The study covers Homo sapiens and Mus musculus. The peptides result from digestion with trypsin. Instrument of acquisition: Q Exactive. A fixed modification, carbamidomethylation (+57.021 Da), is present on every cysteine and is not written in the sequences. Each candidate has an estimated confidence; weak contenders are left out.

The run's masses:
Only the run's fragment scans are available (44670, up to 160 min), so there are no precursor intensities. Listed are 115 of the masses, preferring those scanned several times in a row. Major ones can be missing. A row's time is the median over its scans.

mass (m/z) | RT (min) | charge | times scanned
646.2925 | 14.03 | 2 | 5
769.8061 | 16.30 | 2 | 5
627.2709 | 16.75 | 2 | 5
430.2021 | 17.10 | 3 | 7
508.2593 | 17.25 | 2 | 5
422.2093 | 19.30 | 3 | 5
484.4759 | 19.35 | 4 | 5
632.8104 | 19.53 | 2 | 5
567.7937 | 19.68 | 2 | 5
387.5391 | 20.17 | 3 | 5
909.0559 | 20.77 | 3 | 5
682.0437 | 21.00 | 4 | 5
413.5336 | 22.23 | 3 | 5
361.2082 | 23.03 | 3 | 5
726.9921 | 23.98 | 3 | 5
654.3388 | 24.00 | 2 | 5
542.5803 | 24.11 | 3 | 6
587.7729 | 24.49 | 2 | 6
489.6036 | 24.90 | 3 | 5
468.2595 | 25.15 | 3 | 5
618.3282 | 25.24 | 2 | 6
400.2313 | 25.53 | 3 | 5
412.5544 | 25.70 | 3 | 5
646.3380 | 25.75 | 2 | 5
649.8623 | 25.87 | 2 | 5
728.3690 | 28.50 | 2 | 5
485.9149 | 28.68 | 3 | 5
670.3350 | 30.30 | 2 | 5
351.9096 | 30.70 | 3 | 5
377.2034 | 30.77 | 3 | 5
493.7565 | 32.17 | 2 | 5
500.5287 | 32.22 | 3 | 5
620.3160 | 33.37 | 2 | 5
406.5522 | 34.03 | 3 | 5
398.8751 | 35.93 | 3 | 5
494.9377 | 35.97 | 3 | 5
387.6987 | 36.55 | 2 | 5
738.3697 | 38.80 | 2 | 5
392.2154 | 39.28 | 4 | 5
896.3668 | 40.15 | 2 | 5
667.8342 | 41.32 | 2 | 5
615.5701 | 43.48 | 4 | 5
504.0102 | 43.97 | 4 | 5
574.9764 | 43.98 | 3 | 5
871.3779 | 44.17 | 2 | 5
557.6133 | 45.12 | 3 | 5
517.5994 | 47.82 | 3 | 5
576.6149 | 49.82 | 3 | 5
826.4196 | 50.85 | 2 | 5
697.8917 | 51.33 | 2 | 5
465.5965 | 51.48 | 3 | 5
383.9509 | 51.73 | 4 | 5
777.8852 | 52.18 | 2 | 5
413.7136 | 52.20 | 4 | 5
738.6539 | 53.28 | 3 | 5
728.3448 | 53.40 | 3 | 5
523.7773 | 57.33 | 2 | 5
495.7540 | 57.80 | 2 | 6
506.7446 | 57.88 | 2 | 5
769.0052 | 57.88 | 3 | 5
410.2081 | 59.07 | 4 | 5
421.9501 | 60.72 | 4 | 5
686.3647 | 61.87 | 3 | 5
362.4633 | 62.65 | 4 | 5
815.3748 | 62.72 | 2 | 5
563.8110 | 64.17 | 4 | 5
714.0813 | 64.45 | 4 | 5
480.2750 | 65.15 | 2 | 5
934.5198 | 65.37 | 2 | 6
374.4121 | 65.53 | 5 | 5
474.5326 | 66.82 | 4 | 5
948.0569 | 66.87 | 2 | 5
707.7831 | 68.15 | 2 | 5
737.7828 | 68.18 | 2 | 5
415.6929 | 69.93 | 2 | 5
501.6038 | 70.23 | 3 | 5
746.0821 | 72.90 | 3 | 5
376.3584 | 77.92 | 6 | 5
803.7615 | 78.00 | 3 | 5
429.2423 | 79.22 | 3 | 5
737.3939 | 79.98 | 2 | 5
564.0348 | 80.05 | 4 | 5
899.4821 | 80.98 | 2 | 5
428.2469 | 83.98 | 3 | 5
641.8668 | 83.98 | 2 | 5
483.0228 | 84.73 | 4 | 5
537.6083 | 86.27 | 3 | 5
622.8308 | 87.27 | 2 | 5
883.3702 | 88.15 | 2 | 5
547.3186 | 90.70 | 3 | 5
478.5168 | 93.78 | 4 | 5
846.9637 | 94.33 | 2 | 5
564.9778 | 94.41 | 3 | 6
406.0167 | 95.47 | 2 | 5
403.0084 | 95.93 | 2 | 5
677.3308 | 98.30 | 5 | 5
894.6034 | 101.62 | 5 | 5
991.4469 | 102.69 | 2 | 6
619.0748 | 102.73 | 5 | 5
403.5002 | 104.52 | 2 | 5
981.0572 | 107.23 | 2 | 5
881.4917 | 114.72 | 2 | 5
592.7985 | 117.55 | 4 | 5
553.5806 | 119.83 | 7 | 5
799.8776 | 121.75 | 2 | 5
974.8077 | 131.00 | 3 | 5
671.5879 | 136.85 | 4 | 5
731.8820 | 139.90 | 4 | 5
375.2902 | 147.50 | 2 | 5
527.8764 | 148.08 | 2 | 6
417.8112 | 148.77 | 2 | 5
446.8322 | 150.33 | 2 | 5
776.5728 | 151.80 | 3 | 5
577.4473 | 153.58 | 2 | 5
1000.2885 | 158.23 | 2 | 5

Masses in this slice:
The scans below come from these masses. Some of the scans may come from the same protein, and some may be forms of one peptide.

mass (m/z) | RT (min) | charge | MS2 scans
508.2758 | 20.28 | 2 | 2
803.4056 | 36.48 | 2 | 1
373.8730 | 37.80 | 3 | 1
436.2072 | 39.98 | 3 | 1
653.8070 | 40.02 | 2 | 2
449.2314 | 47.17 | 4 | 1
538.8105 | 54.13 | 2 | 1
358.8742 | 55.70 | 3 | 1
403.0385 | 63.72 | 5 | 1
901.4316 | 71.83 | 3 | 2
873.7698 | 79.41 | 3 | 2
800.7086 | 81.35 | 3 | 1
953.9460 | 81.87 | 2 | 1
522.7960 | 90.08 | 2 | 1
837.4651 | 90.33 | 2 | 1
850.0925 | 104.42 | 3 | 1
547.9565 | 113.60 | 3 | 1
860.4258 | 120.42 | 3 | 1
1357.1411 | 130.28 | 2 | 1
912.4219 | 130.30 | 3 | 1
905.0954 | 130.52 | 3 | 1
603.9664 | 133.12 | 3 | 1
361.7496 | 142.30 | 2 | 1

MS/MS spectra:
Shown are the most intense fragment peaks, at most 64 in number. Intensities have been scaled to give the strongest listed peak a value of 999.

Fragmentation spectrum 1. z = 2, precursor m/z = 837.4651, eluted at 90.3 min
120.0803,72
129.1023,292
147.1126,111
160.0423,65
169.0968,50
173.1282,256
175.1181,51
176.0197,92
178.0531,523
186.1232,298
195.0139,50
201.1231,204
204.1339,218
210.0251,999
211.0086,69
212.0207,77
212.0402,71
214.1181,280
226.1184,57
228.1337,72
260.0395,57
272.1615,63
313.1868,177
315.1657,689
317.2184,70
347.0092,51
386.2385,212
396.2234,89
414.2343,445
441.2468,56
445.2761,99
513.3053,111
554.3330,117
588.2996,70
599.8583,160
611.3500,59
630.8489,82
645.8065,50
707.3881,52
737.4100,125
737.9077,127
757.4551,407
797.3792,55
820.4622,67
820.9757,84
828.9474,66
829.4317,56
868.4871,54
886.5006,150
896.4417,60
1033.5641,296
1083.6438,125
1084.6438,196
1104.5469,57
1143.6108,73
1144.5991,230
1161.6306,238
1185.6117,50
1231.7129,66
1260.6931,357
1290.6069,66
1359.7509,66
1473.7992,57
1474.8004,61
Labelled peaks: imm(F) at 120.0803, y1-H2O at 129.1023, y1 at 147.1126, a2 at 173.1282, y2-H2O at 186.1232, b2 at 201.1231, y2 at 204.1339, int. VN at 214.1181, int. VQ at 228.1337, int. VNV at 313.1868, b3 at 315.1657, y3 at 317.2184, a4 at 386.2385, b4-H2O at 396.2234, b4 at 414.2343, int. NVVQ at 441.2468, y5 at 445.2761, b5 at 513.3053, int. PSKGAI at 554.3330, y12²⁺ at 630.8489, y14²⁺ at 737.4100, y14²⁺ isotope at 737.9077, y8 at 757.4551, prec-NH3²⁺ at 828.9474, y9-H2O at 868.4871, y9 at 886.5006, y10 at 1033.5641, y11-H2O at 1143.6108, y11-NH3 at 1144.5991, y11 at 1161.6306, y12 at 1260.6931, y13 at 1359.7509, y14 at 1473.7992, y14 isotope at 1474.8004
Peptide call: TVNVVQFEPSKGAIGK
P(correct): 99%
Source protein: Glycine--tRNA ligase (GARS1, P41250)

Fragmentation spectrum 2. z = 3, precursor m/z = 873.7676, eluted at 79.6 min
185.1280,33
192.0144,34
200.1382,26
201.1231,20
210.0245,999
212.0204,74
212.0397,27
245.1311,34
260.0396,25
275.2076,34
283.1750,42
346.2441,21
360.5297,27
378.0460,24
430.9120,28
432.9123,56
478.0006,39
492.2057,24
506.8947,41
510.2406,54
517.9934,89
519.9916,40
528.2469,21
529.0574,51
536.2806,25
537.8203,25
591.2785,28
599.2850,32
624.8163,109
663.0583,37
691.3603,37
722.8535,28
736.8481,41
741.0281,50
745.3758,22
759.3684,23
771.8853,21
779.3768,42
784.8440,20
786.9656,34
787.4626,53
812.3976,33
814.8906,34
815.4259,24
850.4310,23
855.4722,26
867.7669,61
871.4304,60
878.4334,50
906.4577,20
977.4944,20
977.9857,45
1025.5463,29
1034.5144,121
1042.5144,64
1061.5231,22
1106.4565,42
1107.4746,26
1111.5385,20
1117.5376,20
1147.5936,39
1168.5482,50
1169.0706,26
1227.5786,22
Labelled peaks: b2 at 185.1280, b5 at 536.2806, y13²⁺ at 691.3603, b13²⁺ at 736.8481, b7 at 779.3768, y22³⁺ at 812.3976, y15²⁺ at 814.8906, prec-H2O³⁺ at 867.7669, y16²⁺ at 871.4304, b8 at 878.4334, y8 at 906.4577, y9 at 977.4944, y18²⁺ at 977.9857, y10 at 1034.5144, y19²⁺ at 1042.5144, b10-NH3 at 1061.5231, y11 at 1147.5936, y21²⁺ at 1168.5482
Peptide call: ALVDHENVISCPHLGASTKEAQSR
P(correct): 99%
Source protein: D-3-phosphoglycerate dehydrogenase (PHGDH, O43175)

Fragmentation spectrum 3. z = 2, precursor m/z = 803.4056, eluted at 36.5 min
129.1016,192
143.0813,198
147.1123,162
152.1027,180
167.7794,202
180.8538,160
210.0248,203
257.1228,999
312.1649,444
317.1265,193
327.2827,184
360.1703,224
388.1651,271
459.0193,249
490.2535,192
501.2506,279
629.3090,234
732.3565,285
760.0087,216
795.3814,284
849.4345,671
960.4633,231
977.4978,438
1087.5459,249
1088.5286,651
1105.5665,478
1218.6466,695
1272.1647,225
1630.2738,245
Labelled peaks: y1-H2O at 129.1016, b2 at 143.0813, y1 at 147.1123, b3 at 257.1228, int. ANM at 317.1265, a4 at 360.1703, b4 at 388.1651, y5 at 490.2535, b5 at 501.2506, b6 at 629.3090, y14²⁺ at 732.3565, y9 at 849.4345, y10-NH3 at 960.4633, y10 at 977.4978, y11-H2O at 1087.5459, y11-NH3 at 1088.5286, y11 at 1105.5665, y12 at 1218.6466
Peptide call: AANMLQQSGSKNTGAK
P(correct): 99%
Source protein: ATP-dependent DNA helicase Q1 (RECQL, P46063)

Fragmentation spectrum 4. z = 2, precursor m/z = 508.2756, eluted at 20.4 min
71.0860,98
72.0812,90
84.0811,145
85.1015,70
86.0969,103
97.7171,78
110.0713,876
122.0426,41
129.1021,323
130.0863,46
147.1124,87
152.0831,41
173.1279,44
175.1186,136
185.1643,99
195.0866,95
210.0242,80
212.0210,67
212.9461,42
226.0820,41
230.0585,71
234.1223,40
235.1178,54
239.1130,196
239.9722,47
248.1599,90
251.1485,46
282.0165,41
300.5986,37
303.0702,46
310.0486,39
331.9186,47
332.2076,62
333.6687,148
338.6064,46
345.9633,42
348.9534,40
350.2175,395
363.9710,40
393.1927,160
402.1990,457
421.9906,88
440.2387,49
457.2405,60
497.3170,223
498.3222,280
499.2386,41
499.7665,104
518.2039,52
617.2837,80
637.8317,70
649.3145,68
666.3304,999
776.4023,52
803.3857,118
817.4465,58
Labelled peaks: imm(V) at 72.0812, imm(L/I) at 86.0969, imm(H) at 110.0713, y1 at 175.1186, a2 at 185.1643, int. HP at 235.1178, int. LH at 251.1485, b3-H2O at 332.2076, y5²⁺ at 333.6687, b3 at 350.2175, y6-H2O²⁺ at 393.1927, y6²⁺ at 402.1990, y3 at 440.2387, y5 at 666.3304, y6 at 803.3857
Peptide call: VLHPEQHR
P(correct): 40%
Source protein: DNA (cytosine-5)-methyltransferase 1 (DNMT1, P26358), if the peptide is right

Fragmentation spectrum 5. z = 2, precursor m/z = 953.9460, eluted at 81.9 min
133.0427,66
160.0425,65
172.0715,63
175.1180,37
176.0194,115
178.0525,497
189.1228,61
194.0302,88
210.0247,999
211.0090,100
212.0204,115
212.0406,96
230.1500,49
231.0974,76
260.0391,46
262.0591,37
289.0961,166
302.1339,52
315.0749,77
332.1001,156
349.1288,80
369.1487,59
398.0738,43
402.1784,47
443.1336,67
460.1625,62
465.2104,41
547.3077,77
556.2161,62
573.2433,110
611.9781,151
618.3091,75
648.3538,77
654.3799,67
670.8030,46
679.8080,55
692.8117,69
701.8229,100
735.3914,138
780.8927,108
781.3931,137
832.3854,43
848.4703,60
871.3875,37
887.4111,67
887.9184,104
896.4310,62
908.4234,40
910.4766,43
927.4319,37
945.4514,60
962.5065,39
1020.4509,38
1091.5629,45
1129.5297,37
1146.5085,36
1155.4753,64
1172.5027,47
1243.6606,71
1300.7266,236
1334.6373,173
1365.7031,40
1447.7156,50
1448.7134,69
Labelled peaks: imm(C(cam)) at 133.0427, b2 at 172.0715, y2 at 189.1228, int. TEA at 302.1339, b3-NH3 at 315.0749, b3 at 332.1001, int. CQL at 402.1784, b4-NH3 at 443.1336, b4 at 460.1625, y5 at 547.3077, b5-NH3 at 556.2161, b5 at 573.2433, y6 at 648.3538, y7 at 735.3914, y8 at 848.4703, y9 at 962.5065, y10 at 1091.5629, b10-NH3 at 1155.4753, b10 at 1172.5027, y12 at 1334.6373, y13 at 1447.7156, y13 isotope at 1448.7134
Peptide call: GNCQLNEENLSTKTEAV
P(correct): 99%
Source protein: Splicing regulatory glutamine/lysine-rich protein 1 (SREK1, Q8WXA9)

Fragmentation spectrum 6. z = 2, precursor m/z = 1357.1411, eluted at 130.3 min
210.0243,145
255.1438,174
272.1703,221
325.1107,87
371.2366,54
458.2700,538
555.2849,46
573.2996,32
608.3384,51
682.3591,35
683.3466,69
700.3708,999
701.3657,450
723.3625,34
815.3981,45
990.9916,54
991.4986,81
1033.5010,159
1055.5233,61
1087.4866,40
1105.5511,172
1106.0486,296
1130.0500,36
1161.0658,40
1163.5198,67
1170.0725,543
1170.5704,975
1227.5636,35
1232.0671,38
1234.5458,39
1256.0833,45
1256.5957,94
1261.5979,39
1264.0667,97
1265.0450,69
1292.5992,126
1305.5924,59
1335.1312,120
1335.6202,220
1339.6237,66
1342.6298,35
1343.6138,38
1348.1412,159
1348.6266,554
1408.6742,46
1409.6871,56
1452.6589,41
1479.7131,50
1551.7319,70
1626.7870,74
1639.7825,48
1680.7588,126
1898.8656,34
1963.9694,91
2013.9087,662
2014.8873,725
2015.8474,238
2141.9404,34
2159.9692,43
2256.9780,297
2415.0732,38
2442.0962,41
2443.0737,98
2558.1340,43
Labelled peaks: y2-NH3 at 255.1438, y2 at 272.1703, y3 at 371.2366, y4 at 458.2700, y5-NH3 at 555.2849, y6-H2O at 682.3591, y6-NH3 at 683.3466, y6 at 700.3708, y7 at 815.3981, y17²⁺ at 990.9916, y17²⁺ isotope at 991.4986, y9 at 1033.5010, b10 at 1087.4866, y19²⁺ at 1105.5511, y19²⁺ isotope at 1106.0486, y20-H2O²⁺ at 1161.0658, b21-NH3²⁺ at 1163.5198, y20²⁺ at 1170.0725, y20²⁺ isotope at 1170.5704, y21²⁺ at 1227.5636, b11 at 1234.5458, y22²⁺ at 1256.0833, y22²⁺ isotope at 1256.5957, y11 at 1261.5979, b12 at 1305.5924, prec-H2O²⁺ at 1348.1412, prec-NH3²⁺ at 1348.6266, y12 at 1408.6742, y12 isotope at 1409.6871, b13 at 1452.6589, y13 at 1479.7131, b14 at 1551.7319, y14 at 1626.7870, b15 at 1680.7588, b17 at 1898.8656, y17-NH3 at 1963.9694, b18 at 2013.9087, b19 at 2141.9404, b22 at 2442.0962
Peptide call: MAGDETQPTRFAFVEFADQNSVPR
P(correct): 99%
Source protein: Splicing regulatory glutamine/lysine-rich protein 1 (SREK1, Q8WXA9)

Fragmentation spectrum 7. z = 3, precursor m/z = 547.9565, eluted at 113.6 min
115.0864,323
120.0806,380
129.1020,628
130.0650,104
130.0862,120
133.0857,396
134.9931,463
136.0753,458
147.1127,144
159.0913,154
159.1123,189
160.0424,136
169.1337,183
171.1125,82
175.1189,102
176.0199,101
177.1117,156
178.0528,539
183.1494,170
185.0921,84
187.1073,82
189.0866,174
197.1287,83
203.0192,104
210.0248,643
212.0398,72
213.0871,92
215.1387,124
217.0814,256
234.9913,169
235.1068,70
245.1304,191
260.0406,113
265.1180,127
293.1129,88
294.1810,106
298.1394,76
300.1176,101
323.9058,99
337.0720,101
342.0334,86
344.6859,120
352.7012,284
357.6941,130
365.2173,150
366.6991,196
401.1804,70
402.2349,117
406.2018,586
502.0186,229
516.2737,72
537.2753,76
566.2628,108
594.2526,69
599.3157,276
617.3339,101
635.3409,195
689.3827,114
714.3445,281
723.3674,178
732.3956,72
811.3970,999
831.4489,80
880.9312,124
Labelled peaks: imm(F) at 120.0806, y1-H2O at 129.1020, y1-NH3 at 130.0862, imm(Y) at 136.0753, y1 at 147.1127, a2 at 265.1180, b2 at 293.1129, int. PVP at 294.1810, int. PDS at 300.1176, b6-H2O²⁺ at 357.6941, y3 at 365.2173, b6²⁺ at 366.6991, y7²⁺ at 406.2018, int. PDSFF at 594.2526, y5 at 599.3157, b5-H2O at 617.3339, b5 at 635.3409, y6 at 714.3445, b6 at 732.3956, y7 at 811.3970
Peptide call: YEKLTPVPDSFFAK
P(correct): 99%
Source protein: Pre-mRNA-processing factor 6 (PRPF6, O94906)

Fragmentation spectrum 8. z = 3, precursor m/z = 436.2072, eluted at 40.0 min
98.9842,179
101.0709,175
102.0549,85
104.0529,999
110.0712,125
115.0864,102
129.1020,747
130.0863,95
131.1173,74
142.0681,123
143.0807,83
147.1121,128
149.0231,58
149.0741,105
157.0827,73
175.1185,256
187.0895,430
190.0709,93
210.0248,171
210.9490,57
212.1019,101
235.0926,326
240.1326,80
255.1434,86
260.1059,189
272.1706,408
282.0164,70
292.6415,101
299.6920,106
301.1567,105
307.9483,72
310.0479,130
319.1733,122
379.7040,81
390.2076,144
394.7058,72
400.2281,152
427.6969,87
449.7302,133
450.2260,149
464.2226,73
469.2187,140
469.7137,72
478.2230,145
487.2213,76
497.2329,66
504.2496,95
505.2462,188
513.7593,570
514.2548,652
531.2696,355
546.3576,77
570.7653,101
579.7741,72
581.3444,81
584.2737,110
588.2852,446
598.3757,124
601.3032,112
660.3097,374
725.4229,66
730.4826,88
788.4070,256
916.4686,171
Labelled peaks: imm(Q) at 101.0709, imm(E) at 102.0549, imm(M) at 104.0529, y1-H2O at 129.1020, y1-NH3 at 130.0863, y1 at 147.1121, a2 at 235.0926, y7-H2O²⁺ at 449.7302, y7-NH3²⁺ at 450.2260, y4-NH3 at 487.2213, y4 at 504.2496, y8-H2O²⁺ at 513.7593, y8-NH3²⁺ at 514.2548, y9-NH3²⁺ at 579.7741, y9²⁺ at 588.2852, y7 at 916.4686
Peptide call: MMQRQQEMPK
P(correct): 90%
Source protein: RBR-type E3 ubiquitin transferase (Arih1, H7BWY7, Mus musculus)

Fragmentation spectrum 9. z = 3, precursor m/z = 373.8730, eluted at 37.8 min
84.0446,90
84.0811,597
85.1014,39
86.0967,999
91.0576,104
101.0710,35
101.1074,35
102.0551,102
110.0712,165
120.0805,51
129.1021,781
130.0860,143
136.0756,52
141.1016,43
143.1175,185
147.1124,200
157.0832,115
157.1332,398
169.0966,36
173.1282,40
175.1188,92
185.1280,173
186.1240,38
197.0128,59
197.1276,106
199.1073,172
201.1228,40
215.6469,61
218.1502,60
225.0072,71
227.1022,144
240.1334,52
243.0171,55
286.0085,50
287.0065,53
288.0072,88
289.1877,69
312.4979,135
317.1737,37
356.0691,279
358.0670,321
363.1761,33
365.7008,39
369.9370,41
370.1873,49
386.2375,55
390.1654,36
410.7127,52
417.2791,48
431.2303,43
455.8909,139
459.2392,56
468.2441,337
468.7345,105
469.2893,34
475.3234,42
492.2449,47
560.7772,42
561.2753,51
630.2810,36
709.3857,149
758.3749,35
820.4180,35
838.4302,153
Labelled peaks: imm(E-H2O) at 84.0446, imm(K-NH3) at 84.0811, imm(L/I) at 86.0967, imm(K) at 101.1074, imm(E) at 102.0551, y1-H2O at 129.1021, y1-NH3 at 130.0860, imm(Y) at 136.0756, y1 at 147.1124, a2 at 157.1332, b2 at 185.1280, y2-NH3 at 201.1228, y2 at 218.1502, y3 at 289.1877, y8³⁺ at 312.4979, int. PEY at 390.1654, y7-H2O²⁺ at 410.7127, y4 at 417.2791, y8-H2O²⁺ at 459.2392, y8²⁺ at 468.2441, int. YEKA at 492.2449, y6 at 709.3857, y7-H2O at 820.4180, y7 at 838.4302
Peptide call: LAPEYEKAAK
P(correct): 99%
Source protein: Protein disulfide-isomerase A4 (PDIA4, P13667)

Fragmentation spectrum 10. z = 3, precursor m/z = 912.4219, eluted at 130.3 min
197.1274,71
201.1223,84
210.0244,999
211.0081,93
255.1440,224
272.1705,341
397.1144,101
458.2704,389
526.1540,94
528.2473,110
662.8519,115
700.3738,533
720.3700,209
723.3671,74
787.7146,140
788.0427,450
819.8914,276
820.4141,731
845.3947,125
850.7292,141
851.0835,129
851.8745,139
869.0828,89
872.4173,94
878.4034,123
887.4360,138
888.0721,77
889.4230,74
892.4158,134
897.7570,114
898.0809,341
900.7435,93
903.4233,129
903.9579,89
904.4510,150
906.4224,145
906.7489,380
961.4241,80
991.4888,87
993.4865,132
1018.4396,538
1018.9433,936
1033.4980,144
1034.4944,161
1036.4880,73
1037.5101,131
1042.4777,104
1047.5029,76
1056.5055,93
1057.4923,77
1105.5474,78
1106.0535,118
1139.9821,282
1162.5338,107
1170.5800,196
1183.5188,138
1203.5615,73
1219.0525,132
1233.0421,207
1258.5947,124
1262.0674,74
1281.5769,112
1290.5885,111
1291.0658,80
Labelled peaks: y2-NH3 at 255.1440, y2 at 272.1705, b4 at 397.1144, y4 at 458.2704, b5 at 526.1540, y6 at 700.3738, b15²⁺ at 851.8745, prec-H2O³⁺ at 906.4224, prec-NH3³⁺ at 906.7489, b18²⁺ at 1018.4396, b18²⁺ isotope at 1018.9433, y9 at 1033.4980, y9 isotope at 1034.4944, y19²⁺ at 1105.5474, y19²⁺ isotope at 1106.0535, y10 at 1162.5338
Peptide call: MAGDETQPTRFAFVEFADQNSVPR with a sodium ion in place of a proton (+21.982 Da); the site is not settled
P(correct): 40%
Source protein: Splicing regulatory glutamine/lysine-rich protein 1 (SREK1, Q8WXA9), if the peptide is right

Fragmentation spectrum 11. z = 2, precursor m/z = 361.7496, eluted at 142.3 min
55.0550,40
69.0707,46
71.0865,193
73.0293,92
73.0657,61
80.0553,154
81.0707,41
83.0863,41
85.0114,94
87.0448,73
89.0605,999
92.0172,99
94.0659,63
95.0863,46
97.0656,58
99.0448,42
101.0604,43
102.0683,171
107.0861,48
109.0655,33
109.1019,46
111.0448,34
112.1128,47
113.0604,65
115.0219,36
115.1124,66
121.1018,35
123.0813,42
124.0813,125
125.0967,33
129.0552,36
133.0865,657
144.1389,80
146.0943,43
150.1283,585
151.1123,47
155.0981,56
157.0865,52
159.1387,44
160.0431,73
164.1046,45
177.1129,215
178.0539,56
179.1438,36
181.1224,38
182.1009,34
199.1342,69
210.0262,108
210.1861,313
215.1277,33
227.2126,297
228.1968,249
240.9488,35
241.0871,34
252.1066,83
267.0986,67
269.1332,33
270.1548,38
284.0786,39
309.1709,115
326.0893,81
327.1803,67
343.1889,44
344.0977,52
Labelled peaks: no assignments
Peptide call: unidentified

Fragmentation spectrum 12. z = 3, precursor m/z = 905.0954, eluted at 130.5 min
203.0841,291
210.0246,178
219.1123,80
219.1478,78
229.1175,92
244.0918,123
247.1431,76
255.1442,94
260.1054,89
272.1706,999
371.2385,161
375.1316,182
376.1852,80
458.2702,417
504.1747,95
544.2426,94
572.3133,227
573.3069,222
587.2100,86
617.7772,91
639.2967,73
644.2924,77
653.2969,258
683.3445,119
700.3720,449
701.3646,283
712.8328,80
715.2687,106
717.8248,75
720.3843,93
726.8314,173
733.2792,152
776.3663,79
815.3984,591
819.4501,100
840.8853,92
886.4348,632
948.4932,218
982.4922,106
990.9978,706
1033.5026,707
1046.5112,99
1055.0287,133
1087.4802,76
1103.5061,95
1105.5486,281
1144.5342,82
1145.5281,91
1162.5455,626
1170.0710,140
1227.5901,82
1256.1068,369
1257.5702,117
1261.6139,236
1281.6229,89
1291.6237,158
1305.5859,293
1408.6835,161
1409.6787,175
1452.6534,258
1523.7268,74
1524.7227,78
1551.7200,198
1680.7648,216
Same neutral mass as scan 6, at another charge and at about the same time. Shared peaks include that scan's y7, y9, y11, y12, y17²⁺, y19²⁺, y20²⁺ and y21²⁺.
Labelled peaks: b2 at 203.0841, int. FA at 219.1123, int. FV-CO at 219.1478, int. VE at 229.1175, int. DQ at 244.0918, int. FV at 247.1431, y2-NH3 at 255.1442, b3 at 260.1054, y2 at 272.1706, y3 at 371.2385, b4 at 375.1316, int. FVE at 376.1852, y4 at 458.2702, b5 at 504.1747, b10²⁺ at 544.2426, y5 at 572.3133, b6-H2O at 587.2100, b11²⁺ at 617.7772, b12-H2O²⁺ at 644.2924, b12²⁺ at 653.2969, y6-NH3 at 683.3445, y6 at 700.3720, b7-H2O at 715.2687, b13-H2O²⁺ at 717.8248, int. PTRFAF at 720.3843, b13²⁺ at 726.8314, b7 at 733.2792, b14²⁺ at 776.3663, y7 at 815.3984, b15²⁺ at 840.8853, y8 at 886.4348, y17-NH3²⁺ at 982.4922, y17²⁺ at 990.9978, y9 at 1033.5026, y18-NH3²⁺ at 1046.5112, y18²⁺ at 1055.0287, b10 at 1087.4802, y19²⁺ at 1105.5486, y10-H2O at 1144.5342, y10-NH3 at 1145.5281, y10 at 1162.5455, y20²⁺ at 1170.0710, y21²⁺ at 1227.5901, y11 at 1261.6139, y23²⁺ at 1291.6237, b12 at 1305.5859, y12 at 1408.6835, y12 isotope at 1409.6787, b13 at 1452.6534, a14 at 1523.7268, a14 isotope at 1524.7227, b14 at 1551.7200, b15 at 1680.7648
Peptide call: MAGDETQPTRFAFVEFADQNSVPR
P(correct): 99%
Source protein: Splicing regulatory glutamine/lysine-rich protein 1 (SREK1, Q8WXA9)

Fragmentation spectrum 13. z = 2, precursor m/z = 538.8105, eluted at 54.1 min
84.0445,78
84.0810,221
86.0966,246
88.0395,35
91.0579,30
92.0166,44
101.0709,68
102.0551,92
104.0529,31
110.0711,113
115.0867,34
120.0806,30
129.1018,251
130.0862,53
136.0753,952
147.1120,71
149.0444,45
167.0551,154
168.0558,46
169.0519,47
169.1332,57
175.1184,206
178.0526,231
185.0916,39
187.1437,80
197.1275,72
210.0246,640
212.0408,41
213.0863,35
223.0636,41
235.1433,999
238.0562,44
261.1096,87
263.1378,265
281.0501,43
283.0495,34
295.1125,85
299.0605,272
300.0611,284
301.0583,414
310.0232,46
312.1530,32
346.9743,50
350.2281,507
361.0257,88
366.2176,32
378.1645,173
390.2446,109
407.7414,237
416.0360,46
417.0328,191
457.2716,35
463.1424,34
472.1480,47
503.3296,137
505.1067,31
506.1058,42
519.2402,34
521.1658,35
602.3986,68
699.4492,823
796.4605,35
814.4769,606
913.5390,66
Labelled peaks: imm(K-NH3) at 84.0810, imm(L/I) at 86.0966, imm(D) at 88.0395, imm(Y) at 136.0753, int. PV-CO at 169.1332, y1 at 175.1184, int. DP-CO at 185.0916, int. PV at 197.1275, int. DP at 213.0863, a2 at 235.1433, b2 at 263.1378, int. VDP at 312.1530, y6²⁺ at 350.2281, b3 at 378.1645, y3 at 390.2446, y7²⁺ at 407.7414, y8²⁺ at 457.2716, y4 at 503.3296, y5 at 602.3986, y6 at 699.4492, y7-H2O at 796.4605, y7 at 814.4769, y8 at 913.5390
Peptide call: YVDPVISKR
P(correct): 99%
Source protein: Ensconsin (MAP7, Q14244)

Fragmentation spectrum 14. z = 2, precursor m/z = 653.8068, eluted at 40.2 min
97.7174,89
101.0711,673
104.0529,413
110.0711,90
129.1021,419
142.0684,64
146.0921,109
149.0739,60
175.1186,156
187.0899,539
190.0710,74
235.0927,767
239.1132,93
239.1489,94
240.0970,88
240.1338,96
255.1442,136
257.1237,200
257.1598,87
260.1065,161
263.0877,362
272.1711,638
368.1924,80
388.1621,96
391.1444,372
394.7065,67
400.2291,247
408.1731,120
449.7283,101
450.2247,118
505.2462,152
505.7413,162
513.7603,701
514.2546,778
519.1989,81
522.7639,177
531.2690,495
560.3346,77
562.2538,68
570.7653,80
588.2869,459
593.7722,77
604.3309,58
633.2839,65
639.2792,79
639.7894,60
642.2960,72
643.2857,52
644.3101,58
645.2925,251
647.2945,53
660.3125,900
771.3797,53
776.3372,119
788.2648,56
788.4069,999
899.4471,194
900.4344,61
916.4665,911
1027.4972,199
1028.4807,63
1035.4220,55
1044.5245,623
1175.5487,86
Labelled peaks: imm(Q) at 101.0711, imm(M) at 104.0529, y1-H2O at 129.1021, a2 at 235.0927, int. QQ at 257.1237, int. MQ at 260.1065, b2 at 263.0877, int. MQQ at 388.1621, b3 at 391.1444, y6²⁺ at 394.7065, y7-H2O²⁺ at 449.7283, y7-NH3²⁺ at 450.2247, y8-H2O²⁺ at 513.7603, y8-NH3²⁺ at 514.2546, b4 at 519.1989, y8²⁺ at 522.7639, y9²⁺ at 588.2869, prec-NH3²⁺ at 645.2925, y6-NH3 at 771.3797, y6 at 788.4069, y7-NH3 at 899.4471, y7 at 916.4665, y8-NH3 at 1027.4972, y8 at 1044.5245, y9 at 1175.5487
Peptide call: MMQQRQEMPK
P(correct): 50%
Also possible: MMQRQQEMPK (confidence 25%)
The peaks leave doubt about the order of one residue pair.

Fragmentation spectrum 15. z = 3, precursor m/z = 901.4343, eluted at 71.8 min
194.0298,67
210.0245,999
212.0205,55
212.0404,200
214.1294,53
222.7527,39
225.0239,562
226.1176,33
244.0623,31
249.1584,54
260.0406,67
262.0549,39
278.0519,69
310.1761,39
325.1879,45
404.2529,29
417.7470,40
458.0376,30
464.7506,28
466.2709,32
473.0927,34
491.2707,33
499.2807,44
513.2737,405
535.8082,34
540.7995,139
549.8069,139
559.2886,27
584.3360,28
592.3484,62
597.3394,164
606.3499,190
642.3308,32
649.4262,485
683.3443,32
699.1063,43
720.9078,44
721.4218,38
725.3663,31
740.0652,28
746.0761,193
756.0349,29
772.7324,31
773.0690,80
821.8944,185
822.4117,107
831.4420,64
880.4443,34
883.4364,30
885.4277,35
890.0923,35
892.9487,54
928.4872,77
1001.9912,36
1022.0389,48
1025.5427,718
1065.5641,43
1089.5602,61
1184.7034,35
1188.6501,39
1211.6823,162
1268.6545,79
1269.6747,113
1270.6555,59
Labelled peaks: no assignments
Peptide call: no reliable match

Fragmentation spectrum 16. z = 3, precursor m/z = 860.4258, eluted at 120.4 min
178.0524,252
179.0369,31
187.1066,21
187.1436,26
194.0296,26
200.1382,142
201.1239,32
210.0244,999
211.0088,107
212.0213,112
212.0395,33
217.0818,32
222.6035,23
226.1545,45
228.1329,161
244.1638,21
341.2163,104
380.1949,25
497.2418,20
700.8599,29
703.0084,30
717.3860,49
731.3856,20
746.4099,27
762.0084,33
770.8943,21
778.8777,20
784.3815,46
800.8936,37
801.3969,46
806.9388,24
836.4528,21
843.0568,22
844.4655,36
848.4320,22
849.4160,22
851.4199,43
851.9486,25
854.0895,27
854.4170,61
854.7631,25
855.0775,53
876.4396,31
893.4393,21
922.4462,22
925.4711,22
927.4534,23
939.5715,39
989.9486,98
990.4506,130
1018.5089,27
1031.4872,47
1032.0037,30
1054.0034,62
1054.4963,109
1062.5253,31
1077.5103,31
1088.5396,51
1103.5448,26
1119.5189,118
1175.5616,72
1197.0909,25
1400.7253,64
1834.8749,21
Labelled peaks: a2 at 200.1382, b2 at 228.1329, b3 at 341.2163, y12²⁺ at 700.8599, y20³⁺ at 784.3815, y7 at 844.4655, prec-H2O³⁺ at 854.0895, prec-NH3³⁺ at 854.4170, y17²⁺ at 989.9486, y17²⁺ isotope at 990.4506, b9 at 1018.5089, y18²⁺ at 1054.0034, y18²⁺ isotope at 1054.4963, y9 at 1088.5396, y19²⁺ at 1119.5189, y10 at 1175.5616, y12 at 1400.7253
Peptide call: NLIMKGTEMCPKSEDVWLEAAR as its M+1 isotope
P(correct): 90%
Source protein: Pre-mRNA-processing factor 6 (PRPF6, O94906)

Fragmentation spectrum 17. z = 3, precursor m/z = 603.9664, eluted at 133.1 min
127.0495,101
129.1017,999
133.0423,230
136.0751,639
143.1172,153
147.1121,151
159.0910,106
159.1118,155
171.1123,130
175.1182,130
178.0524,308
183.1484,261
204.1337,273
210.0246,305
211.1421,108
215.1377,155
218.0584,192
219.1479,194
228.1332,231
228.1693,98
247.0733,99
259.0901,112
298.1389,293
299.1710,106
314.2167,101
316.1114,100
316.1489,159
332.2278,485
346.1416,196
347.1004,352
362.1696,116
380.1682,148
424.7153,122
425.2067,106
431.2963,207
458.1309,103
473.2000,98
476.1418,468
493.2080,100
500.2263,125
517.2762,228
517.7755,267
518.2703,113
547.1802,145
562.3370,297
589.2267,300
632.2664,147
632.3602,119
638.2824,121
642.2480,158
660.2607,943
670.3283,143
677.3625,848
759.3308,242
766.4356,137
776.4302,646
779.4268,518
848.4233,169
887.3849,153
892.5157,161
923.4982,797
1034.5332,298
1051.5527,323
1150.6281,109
Labelled peaks: y1-H2O at 129.1017, a1 at 133.0423, int. AV-CO at 143.1172, y1 at 147.1121, int. AV at 171.1123, y2 at 204.1337, b2 at 218.0584, int. VQ at 228.1332, int. VK at 228.1693, int. DM at 247.0733, int. EE at 259.0901, int. AVQ at 299.1710, y3-H2O at 314.2167, int. GEE at 316.1114, y3 at 332.2278, int. VDM at 346.1416, b3 at 347.1004, int. FVD at 362.1696, y4 at 431.2963, b4-H2O at 458.1309, b4 at 476.1418, int. FVDM at 493.2080, y9-H2O²⁺ at 517.2762, y9-H2O²⁺ isotope at 517.7755, y5 at 562.3370, b5 at 589.2267, a6 at 632.2664, b6-H2O at 642.2480, b6 at 660.2607, y6 at 677.3625, b7 at 759.3308, y7 at 776.4302, b8 at 887.3849, y8 at 923.4982, y9-NH3 at 1034.5332, y9 at 1051.5527, y10 at 1150.6281
Peptide call: CGEEIAVQFVDMVKGK
P(correct): 99%
Source protein: D-3-phosphoglycerate dehydrogenase (PHGDH, O43175)
Likely co-fragmented peptide: DSLIFLVDASK, 2+, precursor 604.33. Ions: b3 at 316.1489, y6 at 632.3602, y7 at 779.4268, y8 at 892.5157

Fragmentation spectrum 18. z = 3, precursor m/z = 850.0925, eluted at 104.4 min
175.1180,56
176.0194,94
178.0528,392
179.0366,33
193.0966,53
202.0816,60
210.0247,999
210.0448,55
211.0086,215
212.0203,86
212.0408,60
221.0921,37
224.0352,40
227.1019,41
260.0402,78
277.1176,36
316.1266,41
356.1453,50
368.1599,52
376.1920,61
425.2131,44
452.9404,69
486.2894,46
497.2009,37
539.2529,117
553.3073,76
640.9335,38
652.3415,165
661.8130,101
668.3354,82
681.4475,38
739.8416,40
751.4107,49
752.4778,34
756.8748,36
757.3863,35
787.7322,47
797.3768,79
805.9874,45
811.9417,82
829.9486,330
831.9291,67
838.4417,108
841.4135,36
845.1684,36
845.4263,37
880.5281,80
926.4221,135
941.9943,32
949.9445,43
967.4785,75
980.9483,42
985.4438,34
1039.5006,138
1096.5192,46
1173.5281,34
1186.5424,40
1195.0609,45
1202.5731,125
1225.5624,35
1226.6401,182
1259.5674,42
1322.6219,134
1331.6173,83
Labelled peaks: y1 at 175.1180, int. PEE at 356.1453, y3 at 376.1920, y4 at 539.2529, y5 at 652.3415, y11²⁺ at 661.8130, b6 at 681.4475, y6 at 751.4107, b7 at 752.4778, y7 at 838.4417, b8 at 880.5281, y8 at 967.4785, y9 at 1096.5192, y10 at 1225.5624, b12 at 1226.6401, y11 at 1322.6219
Peptide call: ALRVLQAQGSSDPEEESVLYSNR
P(correct): 99%
Source protein: Mitochondrial import receptor subunit TOM34 (TOMM34, Q15785)

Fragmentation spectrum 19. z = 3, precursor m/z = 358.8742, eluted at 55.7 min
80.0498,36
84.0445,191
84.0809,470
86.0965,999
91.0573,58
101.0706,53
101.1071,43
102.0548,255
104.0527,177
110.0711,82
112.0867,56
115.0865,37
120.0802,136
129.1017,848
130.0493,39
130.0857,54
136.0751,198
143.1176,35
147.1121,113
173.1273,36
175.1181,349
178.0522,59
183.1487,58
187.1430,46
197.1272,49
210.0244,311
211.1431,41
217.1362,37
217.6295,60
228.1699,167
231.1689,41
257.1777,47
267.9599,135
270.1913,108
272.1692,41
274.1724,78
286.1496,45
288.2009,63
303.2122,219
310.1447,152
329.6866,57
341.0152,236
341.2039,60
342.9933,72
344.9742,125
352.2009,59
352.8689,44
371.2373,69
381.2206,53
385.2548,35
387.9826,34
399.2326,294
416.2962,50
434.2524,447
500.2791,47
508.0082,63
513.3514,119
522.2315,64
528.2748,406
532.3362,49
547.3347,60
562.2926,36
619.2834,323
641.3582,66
Labelled peaks: imm(E-H2O) at 84.0445, imm(K-NH3) at 84.0809, imm(L/I) at 86.0965, imm(K) at 101.1071, imm(E) at 102.0548, imm(M) at 104.0527, imm(R-NH3) at 112.0867, y1 at 175.1181, y3²⁺ at 217.6295, b2 at 270.1913, y4²⁺ at 274.1724, y2 at 303.2122, y5-H2O²⁺ at 329.6866, prec-H2O³⁺ at 352.8689, a3 at 371.2373, b3-H2O at 381.2206, b3 at 399.2326, y3 at 434.2524, a4 at 500.2791, b4 at 528.2748, y4 at 547.3347, b5 at 641.3582
Peptide call: RLEEIMKR
P(correct): 95%
Source protein: Ensconsin (MAP7, Q14244) (or a close relative)

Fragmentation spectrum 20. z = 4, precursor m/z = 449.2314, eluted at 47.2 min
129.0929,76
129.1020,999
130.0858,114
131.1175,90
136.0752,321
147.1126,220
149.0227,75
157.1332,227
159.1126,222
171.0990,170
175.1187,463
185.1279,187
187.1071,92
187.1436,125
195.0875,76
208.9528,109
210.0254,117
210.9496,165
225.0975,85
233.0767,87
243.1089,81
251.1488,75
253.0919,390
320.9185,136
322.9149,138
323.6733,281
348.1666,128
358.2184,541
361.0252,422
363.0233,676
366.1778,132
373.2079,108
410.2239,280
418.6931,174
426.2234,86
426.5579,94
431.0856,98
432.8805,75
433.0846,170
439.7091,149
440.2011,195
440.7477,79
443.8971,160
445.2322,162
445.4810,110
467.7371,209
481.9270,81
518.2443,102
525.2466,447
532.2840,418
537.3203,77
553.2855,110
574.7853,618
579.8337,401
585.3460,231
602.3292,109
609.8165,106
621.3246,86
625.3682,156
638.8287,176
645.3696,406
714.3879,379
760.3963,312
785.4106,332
Labelled peaks: y3³⁺ at 130.0858, y1 at 175.1187, b2 at 195.0875, b6²⁺ at 323.6733, b7²⁺ at 373.2079, y8²⁺ at 410.2239, y12³⁺ at 426.2234, y12³⁺ isotope at 426.5579, y9²⁺ at 467.7371, b5 at 518.2443, y10²⁺ at 525.2466, y11²⁺ at 574.7853, y12²⁺ at 638.8287, y6 at 645.3696
Peptide call: HGVSHKVDDSSGSIGRR
P(correct): 99%
Source protein: Glycine--tRNA ligase (GARS1, P41250)

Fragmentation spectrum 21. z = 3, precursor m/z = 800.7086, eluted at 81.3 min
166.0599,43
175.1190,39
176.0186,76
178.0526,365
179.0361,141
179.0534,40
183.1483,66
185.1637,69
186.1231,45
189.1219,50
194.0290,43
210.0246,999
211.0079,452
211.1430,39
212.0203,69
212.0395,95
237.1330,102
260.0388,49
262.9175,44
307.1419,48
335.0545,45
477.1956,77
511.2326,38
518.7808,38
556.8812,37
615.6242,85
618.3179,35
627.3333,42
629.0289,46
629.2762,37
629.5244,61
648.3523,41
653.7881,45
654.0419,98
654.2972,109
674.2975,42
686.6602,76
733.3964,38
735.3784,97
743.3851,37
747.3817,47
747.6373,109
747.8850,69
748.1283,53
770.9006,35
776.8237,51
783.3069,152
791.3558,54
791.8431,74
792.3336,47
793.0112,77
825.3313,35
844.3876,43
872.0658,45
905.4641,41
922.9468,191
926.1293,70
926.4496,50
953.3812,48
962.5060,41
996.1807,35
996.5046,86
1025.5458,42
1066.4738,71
Relative to scan 5, the neutral mass is about 493.23 Da heavier. Shared peaks include that scan's y2, y6, y7 and y9. Moved by the same mass: that scan's b3 to 825.3313 (b7 here), b4 to 953.3812 (b8 here), b5 to 1066.4738 (b9 here).
Labelled peaks: y2 at 189.1219, b8²⁺ at 477.1956, y6 at 648.3523, y7 at 735.3784, b13²⁺ at 776.8237, b7 at 825.3313, b8 at 953.3812, y9 at 962.5060, b9 at 1066.4738
Peptide call: IQHN[+0.9840]GNCQLNEENLSTKTEAV
P(correct): 70%
Also possible: IQHNGN[+0.9840]CQLNEENLSTKTEAV (confidence 15%)
Too few site-determining ions to place the modification firmly.
Source protein: Splicing regulatory glutamine/lysine-rich protein 1 (SREK1, Q8WXA9)

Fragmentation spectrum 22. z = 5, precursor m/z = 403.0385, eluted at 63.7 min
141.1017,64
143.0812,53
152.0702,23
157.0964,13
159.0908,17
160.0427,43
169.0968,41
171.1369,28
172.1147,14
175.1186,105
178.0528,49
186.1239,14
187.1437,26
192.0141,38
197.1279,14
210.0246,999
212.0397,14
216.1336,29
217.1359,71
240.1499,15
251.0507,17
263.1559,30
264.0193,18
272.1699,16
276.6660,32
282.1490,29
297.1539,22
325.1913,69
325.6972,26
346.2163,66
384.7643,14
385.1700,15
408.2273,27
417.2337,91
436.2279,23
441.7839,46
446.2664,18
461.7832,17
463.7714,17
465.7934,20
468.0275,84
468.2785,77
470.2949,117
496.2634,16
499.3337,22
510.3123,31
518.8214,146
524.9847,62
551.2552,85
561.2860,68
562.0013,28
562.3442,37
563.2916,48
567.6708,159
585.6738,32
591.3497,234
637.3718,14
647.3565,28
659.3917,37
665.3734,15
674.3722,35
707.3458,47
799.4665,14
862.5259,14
Labelled peaks: b2 at 143.0812, y1 at 175.1186, int. PAQ at 297.1539, y9³⁺ at 346.2163, y6²⁺ at 384.7643, y7²⁺ at 441.7839, y8-NH3²⁺ at 461.7832, y8²⁺ at 470.2949, y4 at 499.3337, y9-NH3²⁺ at 510.3123, y9²⁺ at 518.8214, y14³⁺ at 524.9847, y15³⁺ at 567.6708, y16³⁺ at 591.3497, y12²⁺ at 659.3917
Peptide call: AAPAQVRPPSPGNIRPVKR
P(correct): 99%
Source protein: Ensconsin (MAP7, Q14244)

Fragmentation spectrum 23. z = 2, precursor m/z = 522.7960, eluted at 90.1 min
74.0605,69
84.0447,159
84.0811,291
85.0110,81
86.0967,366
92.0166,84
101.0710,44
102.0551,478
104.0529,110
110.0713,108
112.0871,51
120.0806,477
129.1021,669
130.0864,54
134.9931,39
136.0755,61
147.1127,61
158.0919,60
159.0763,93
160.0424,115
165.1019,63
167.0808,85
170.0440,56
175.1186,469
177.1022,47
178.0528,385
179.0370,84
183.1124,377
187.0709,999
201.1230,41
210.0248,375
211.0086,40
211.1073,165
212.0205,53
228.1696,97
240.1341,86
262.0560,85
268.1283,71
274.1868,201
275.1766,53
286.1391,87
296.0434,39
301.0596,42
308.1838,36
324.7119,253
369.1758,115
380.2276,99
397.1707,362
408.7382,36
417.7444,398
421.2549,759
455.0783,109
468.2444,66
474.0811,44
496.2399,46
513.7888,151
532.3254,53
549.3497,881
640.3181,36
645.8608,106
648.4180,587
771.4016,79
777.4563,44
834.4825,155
Labelled peaks: a1 at 84.0447, imm(K-NH3) at 84.0811, imm(Q) at 101.0710, imm(E) at 102.0551, imm(R-NH3) at 112.0871, imm(F) at 120.0806, y1-NH3 at 158.0919, int. GE-CO at 159.0763, y1 at 175.1186, a2 at 183.1124, int. GE at 187.0709, b2 at 211.1073, int. VK at 228.1696, a3 at 240.1341, b3 at 268.1283, y2 at 274.1868, y4²⁺ at 275.1766, int. VGE at 286.1391, y5²⁺ at 324.7119, a4 at 369.1758, y6-H2O²⁺ at 380.2276, b4 at 397.1707, y7-H2O²⁺ at 408.7382, y7²⁺ at 417.7444, y3 at 421.2549, a5 at 468.2444, b5 at 496.2399, prec-H2O²⁺ at 513.7888, y4-NH3 at 532.3254, y4 at 549.3497, y5 at 648.4180, b7 at 771.4016, y6 at 777.4563, y7 at 834.4825
Peptide call: [-17.0265]-QVGEVKFVR
P(correct): 99%
Source protein: Splicing regulatory glutamine/lysine-rich protein 1 (SREK1, Q8WXA9)

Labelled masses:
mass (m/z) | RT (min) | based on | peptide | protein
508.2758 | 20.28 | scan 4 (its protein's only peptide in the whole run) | VLHPEQHR (only a guess) | DNMT1, if the peptide is right (rests on one peptide)
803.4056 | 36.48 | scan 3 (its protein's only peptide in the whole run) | AANMLQQSGSKNTGAK | RECQL (rests on one peptide)
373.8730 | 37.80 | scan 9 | LAPEYEKAAK | PDIA4
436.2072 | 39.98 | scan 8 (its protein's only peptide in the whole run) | MMQRQQEMPK | Arih1 (rests on one peptide)
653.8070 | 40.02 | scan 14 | MMQQRQEMPK (only a guess) | -
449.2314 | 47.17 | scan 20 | HGVSHKVDDSSGSIGRR | GARS1
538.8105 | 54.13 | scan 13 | YVDPVISKR | MAP7
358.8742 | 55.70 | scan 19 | RLEEIMKR | MAP7 (or a close relative)
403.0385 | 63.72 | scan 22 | AAPAQVRPPSPGNIRPVKR | MAP7
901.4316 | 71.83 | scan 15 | unknown | -
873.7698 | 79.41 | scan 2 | ALVDHENVISCPHLGASTKEAQSR | PHGDH
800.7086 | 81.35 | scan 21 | IQHN[+0.9840]GNCQLNEENLSTKTEAV (site uncertain) | SREK1
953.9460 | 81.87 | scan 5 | GNCQLNEENLSTKTEAV | SREK1
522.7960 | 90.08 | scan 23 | [-17.0265]-QVGEVKFVR | SREK1
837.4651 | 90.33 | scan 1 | TVNVVQFEPSKGAIGK | GARS1
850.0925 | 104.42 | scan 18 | ALRVLQAQGSSDPEEESVLYSNR | TOMM34
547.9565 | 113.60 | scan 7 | YEKLTPVPDSFFAK | PRPF6
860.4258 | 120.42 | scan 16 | NLIMKGTEMCPKSEDVWLEAAR as its M+1 isotope | PRPF6
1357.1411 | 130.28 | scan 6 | MAGDETQPTRFAFVEFADQNSVPR | SREK1
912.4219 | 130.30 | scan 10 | MAGDETQPTRFAFVEFADQNSVPR and a sodium ion in place of a proton (+21.982 Da), position not fixed by the fragments (only a guess) | SREK1, if the peptide is right
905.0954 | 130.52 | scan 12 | MAGDETQPTRFAFVEFADQNSVPR | SREK1
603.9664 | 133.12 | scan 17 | CGEEIAVQFVDMVKGK | PHGDH
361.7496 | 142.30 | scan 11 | unknown | -

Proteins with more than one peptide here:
- Scans 1 and 20: 2 peptides of Glycine--tRNA ligase (GARS1, P41250). These scans cover residues 491-506 and 641-657 of its 739 residues.
- Scans 2 and 17: 2 peptides of D-3-phosphoglycerate dehydrogenase (PHGDH, O43175). These scans cover residues 271-310 of its 533 residues.
- Scans 5, 6, 12, 21 and 23: 4 peptides of Splicing regulatory glutamine/lysine-rich protein 1 (SREK1, Q8WXA9). These scans cover residues 89-121 and 488-508 of its 508 residues. Scan 10 may belong here too.
- Scans 7 and 16: 2 peptides of Pre-mRNA-processing factor 6 (PRPF6, O94906). These scans cover residues 176-189 and 330-351 of its 941 residues.
- Scans 13, 19 and 22: 3 peptides of Ensconsin (MAP7, Q14244). These scans cover residues 190-198, 356-374 and 602-609 of its 749 residues. 1 of the peptides could also come from a close relative.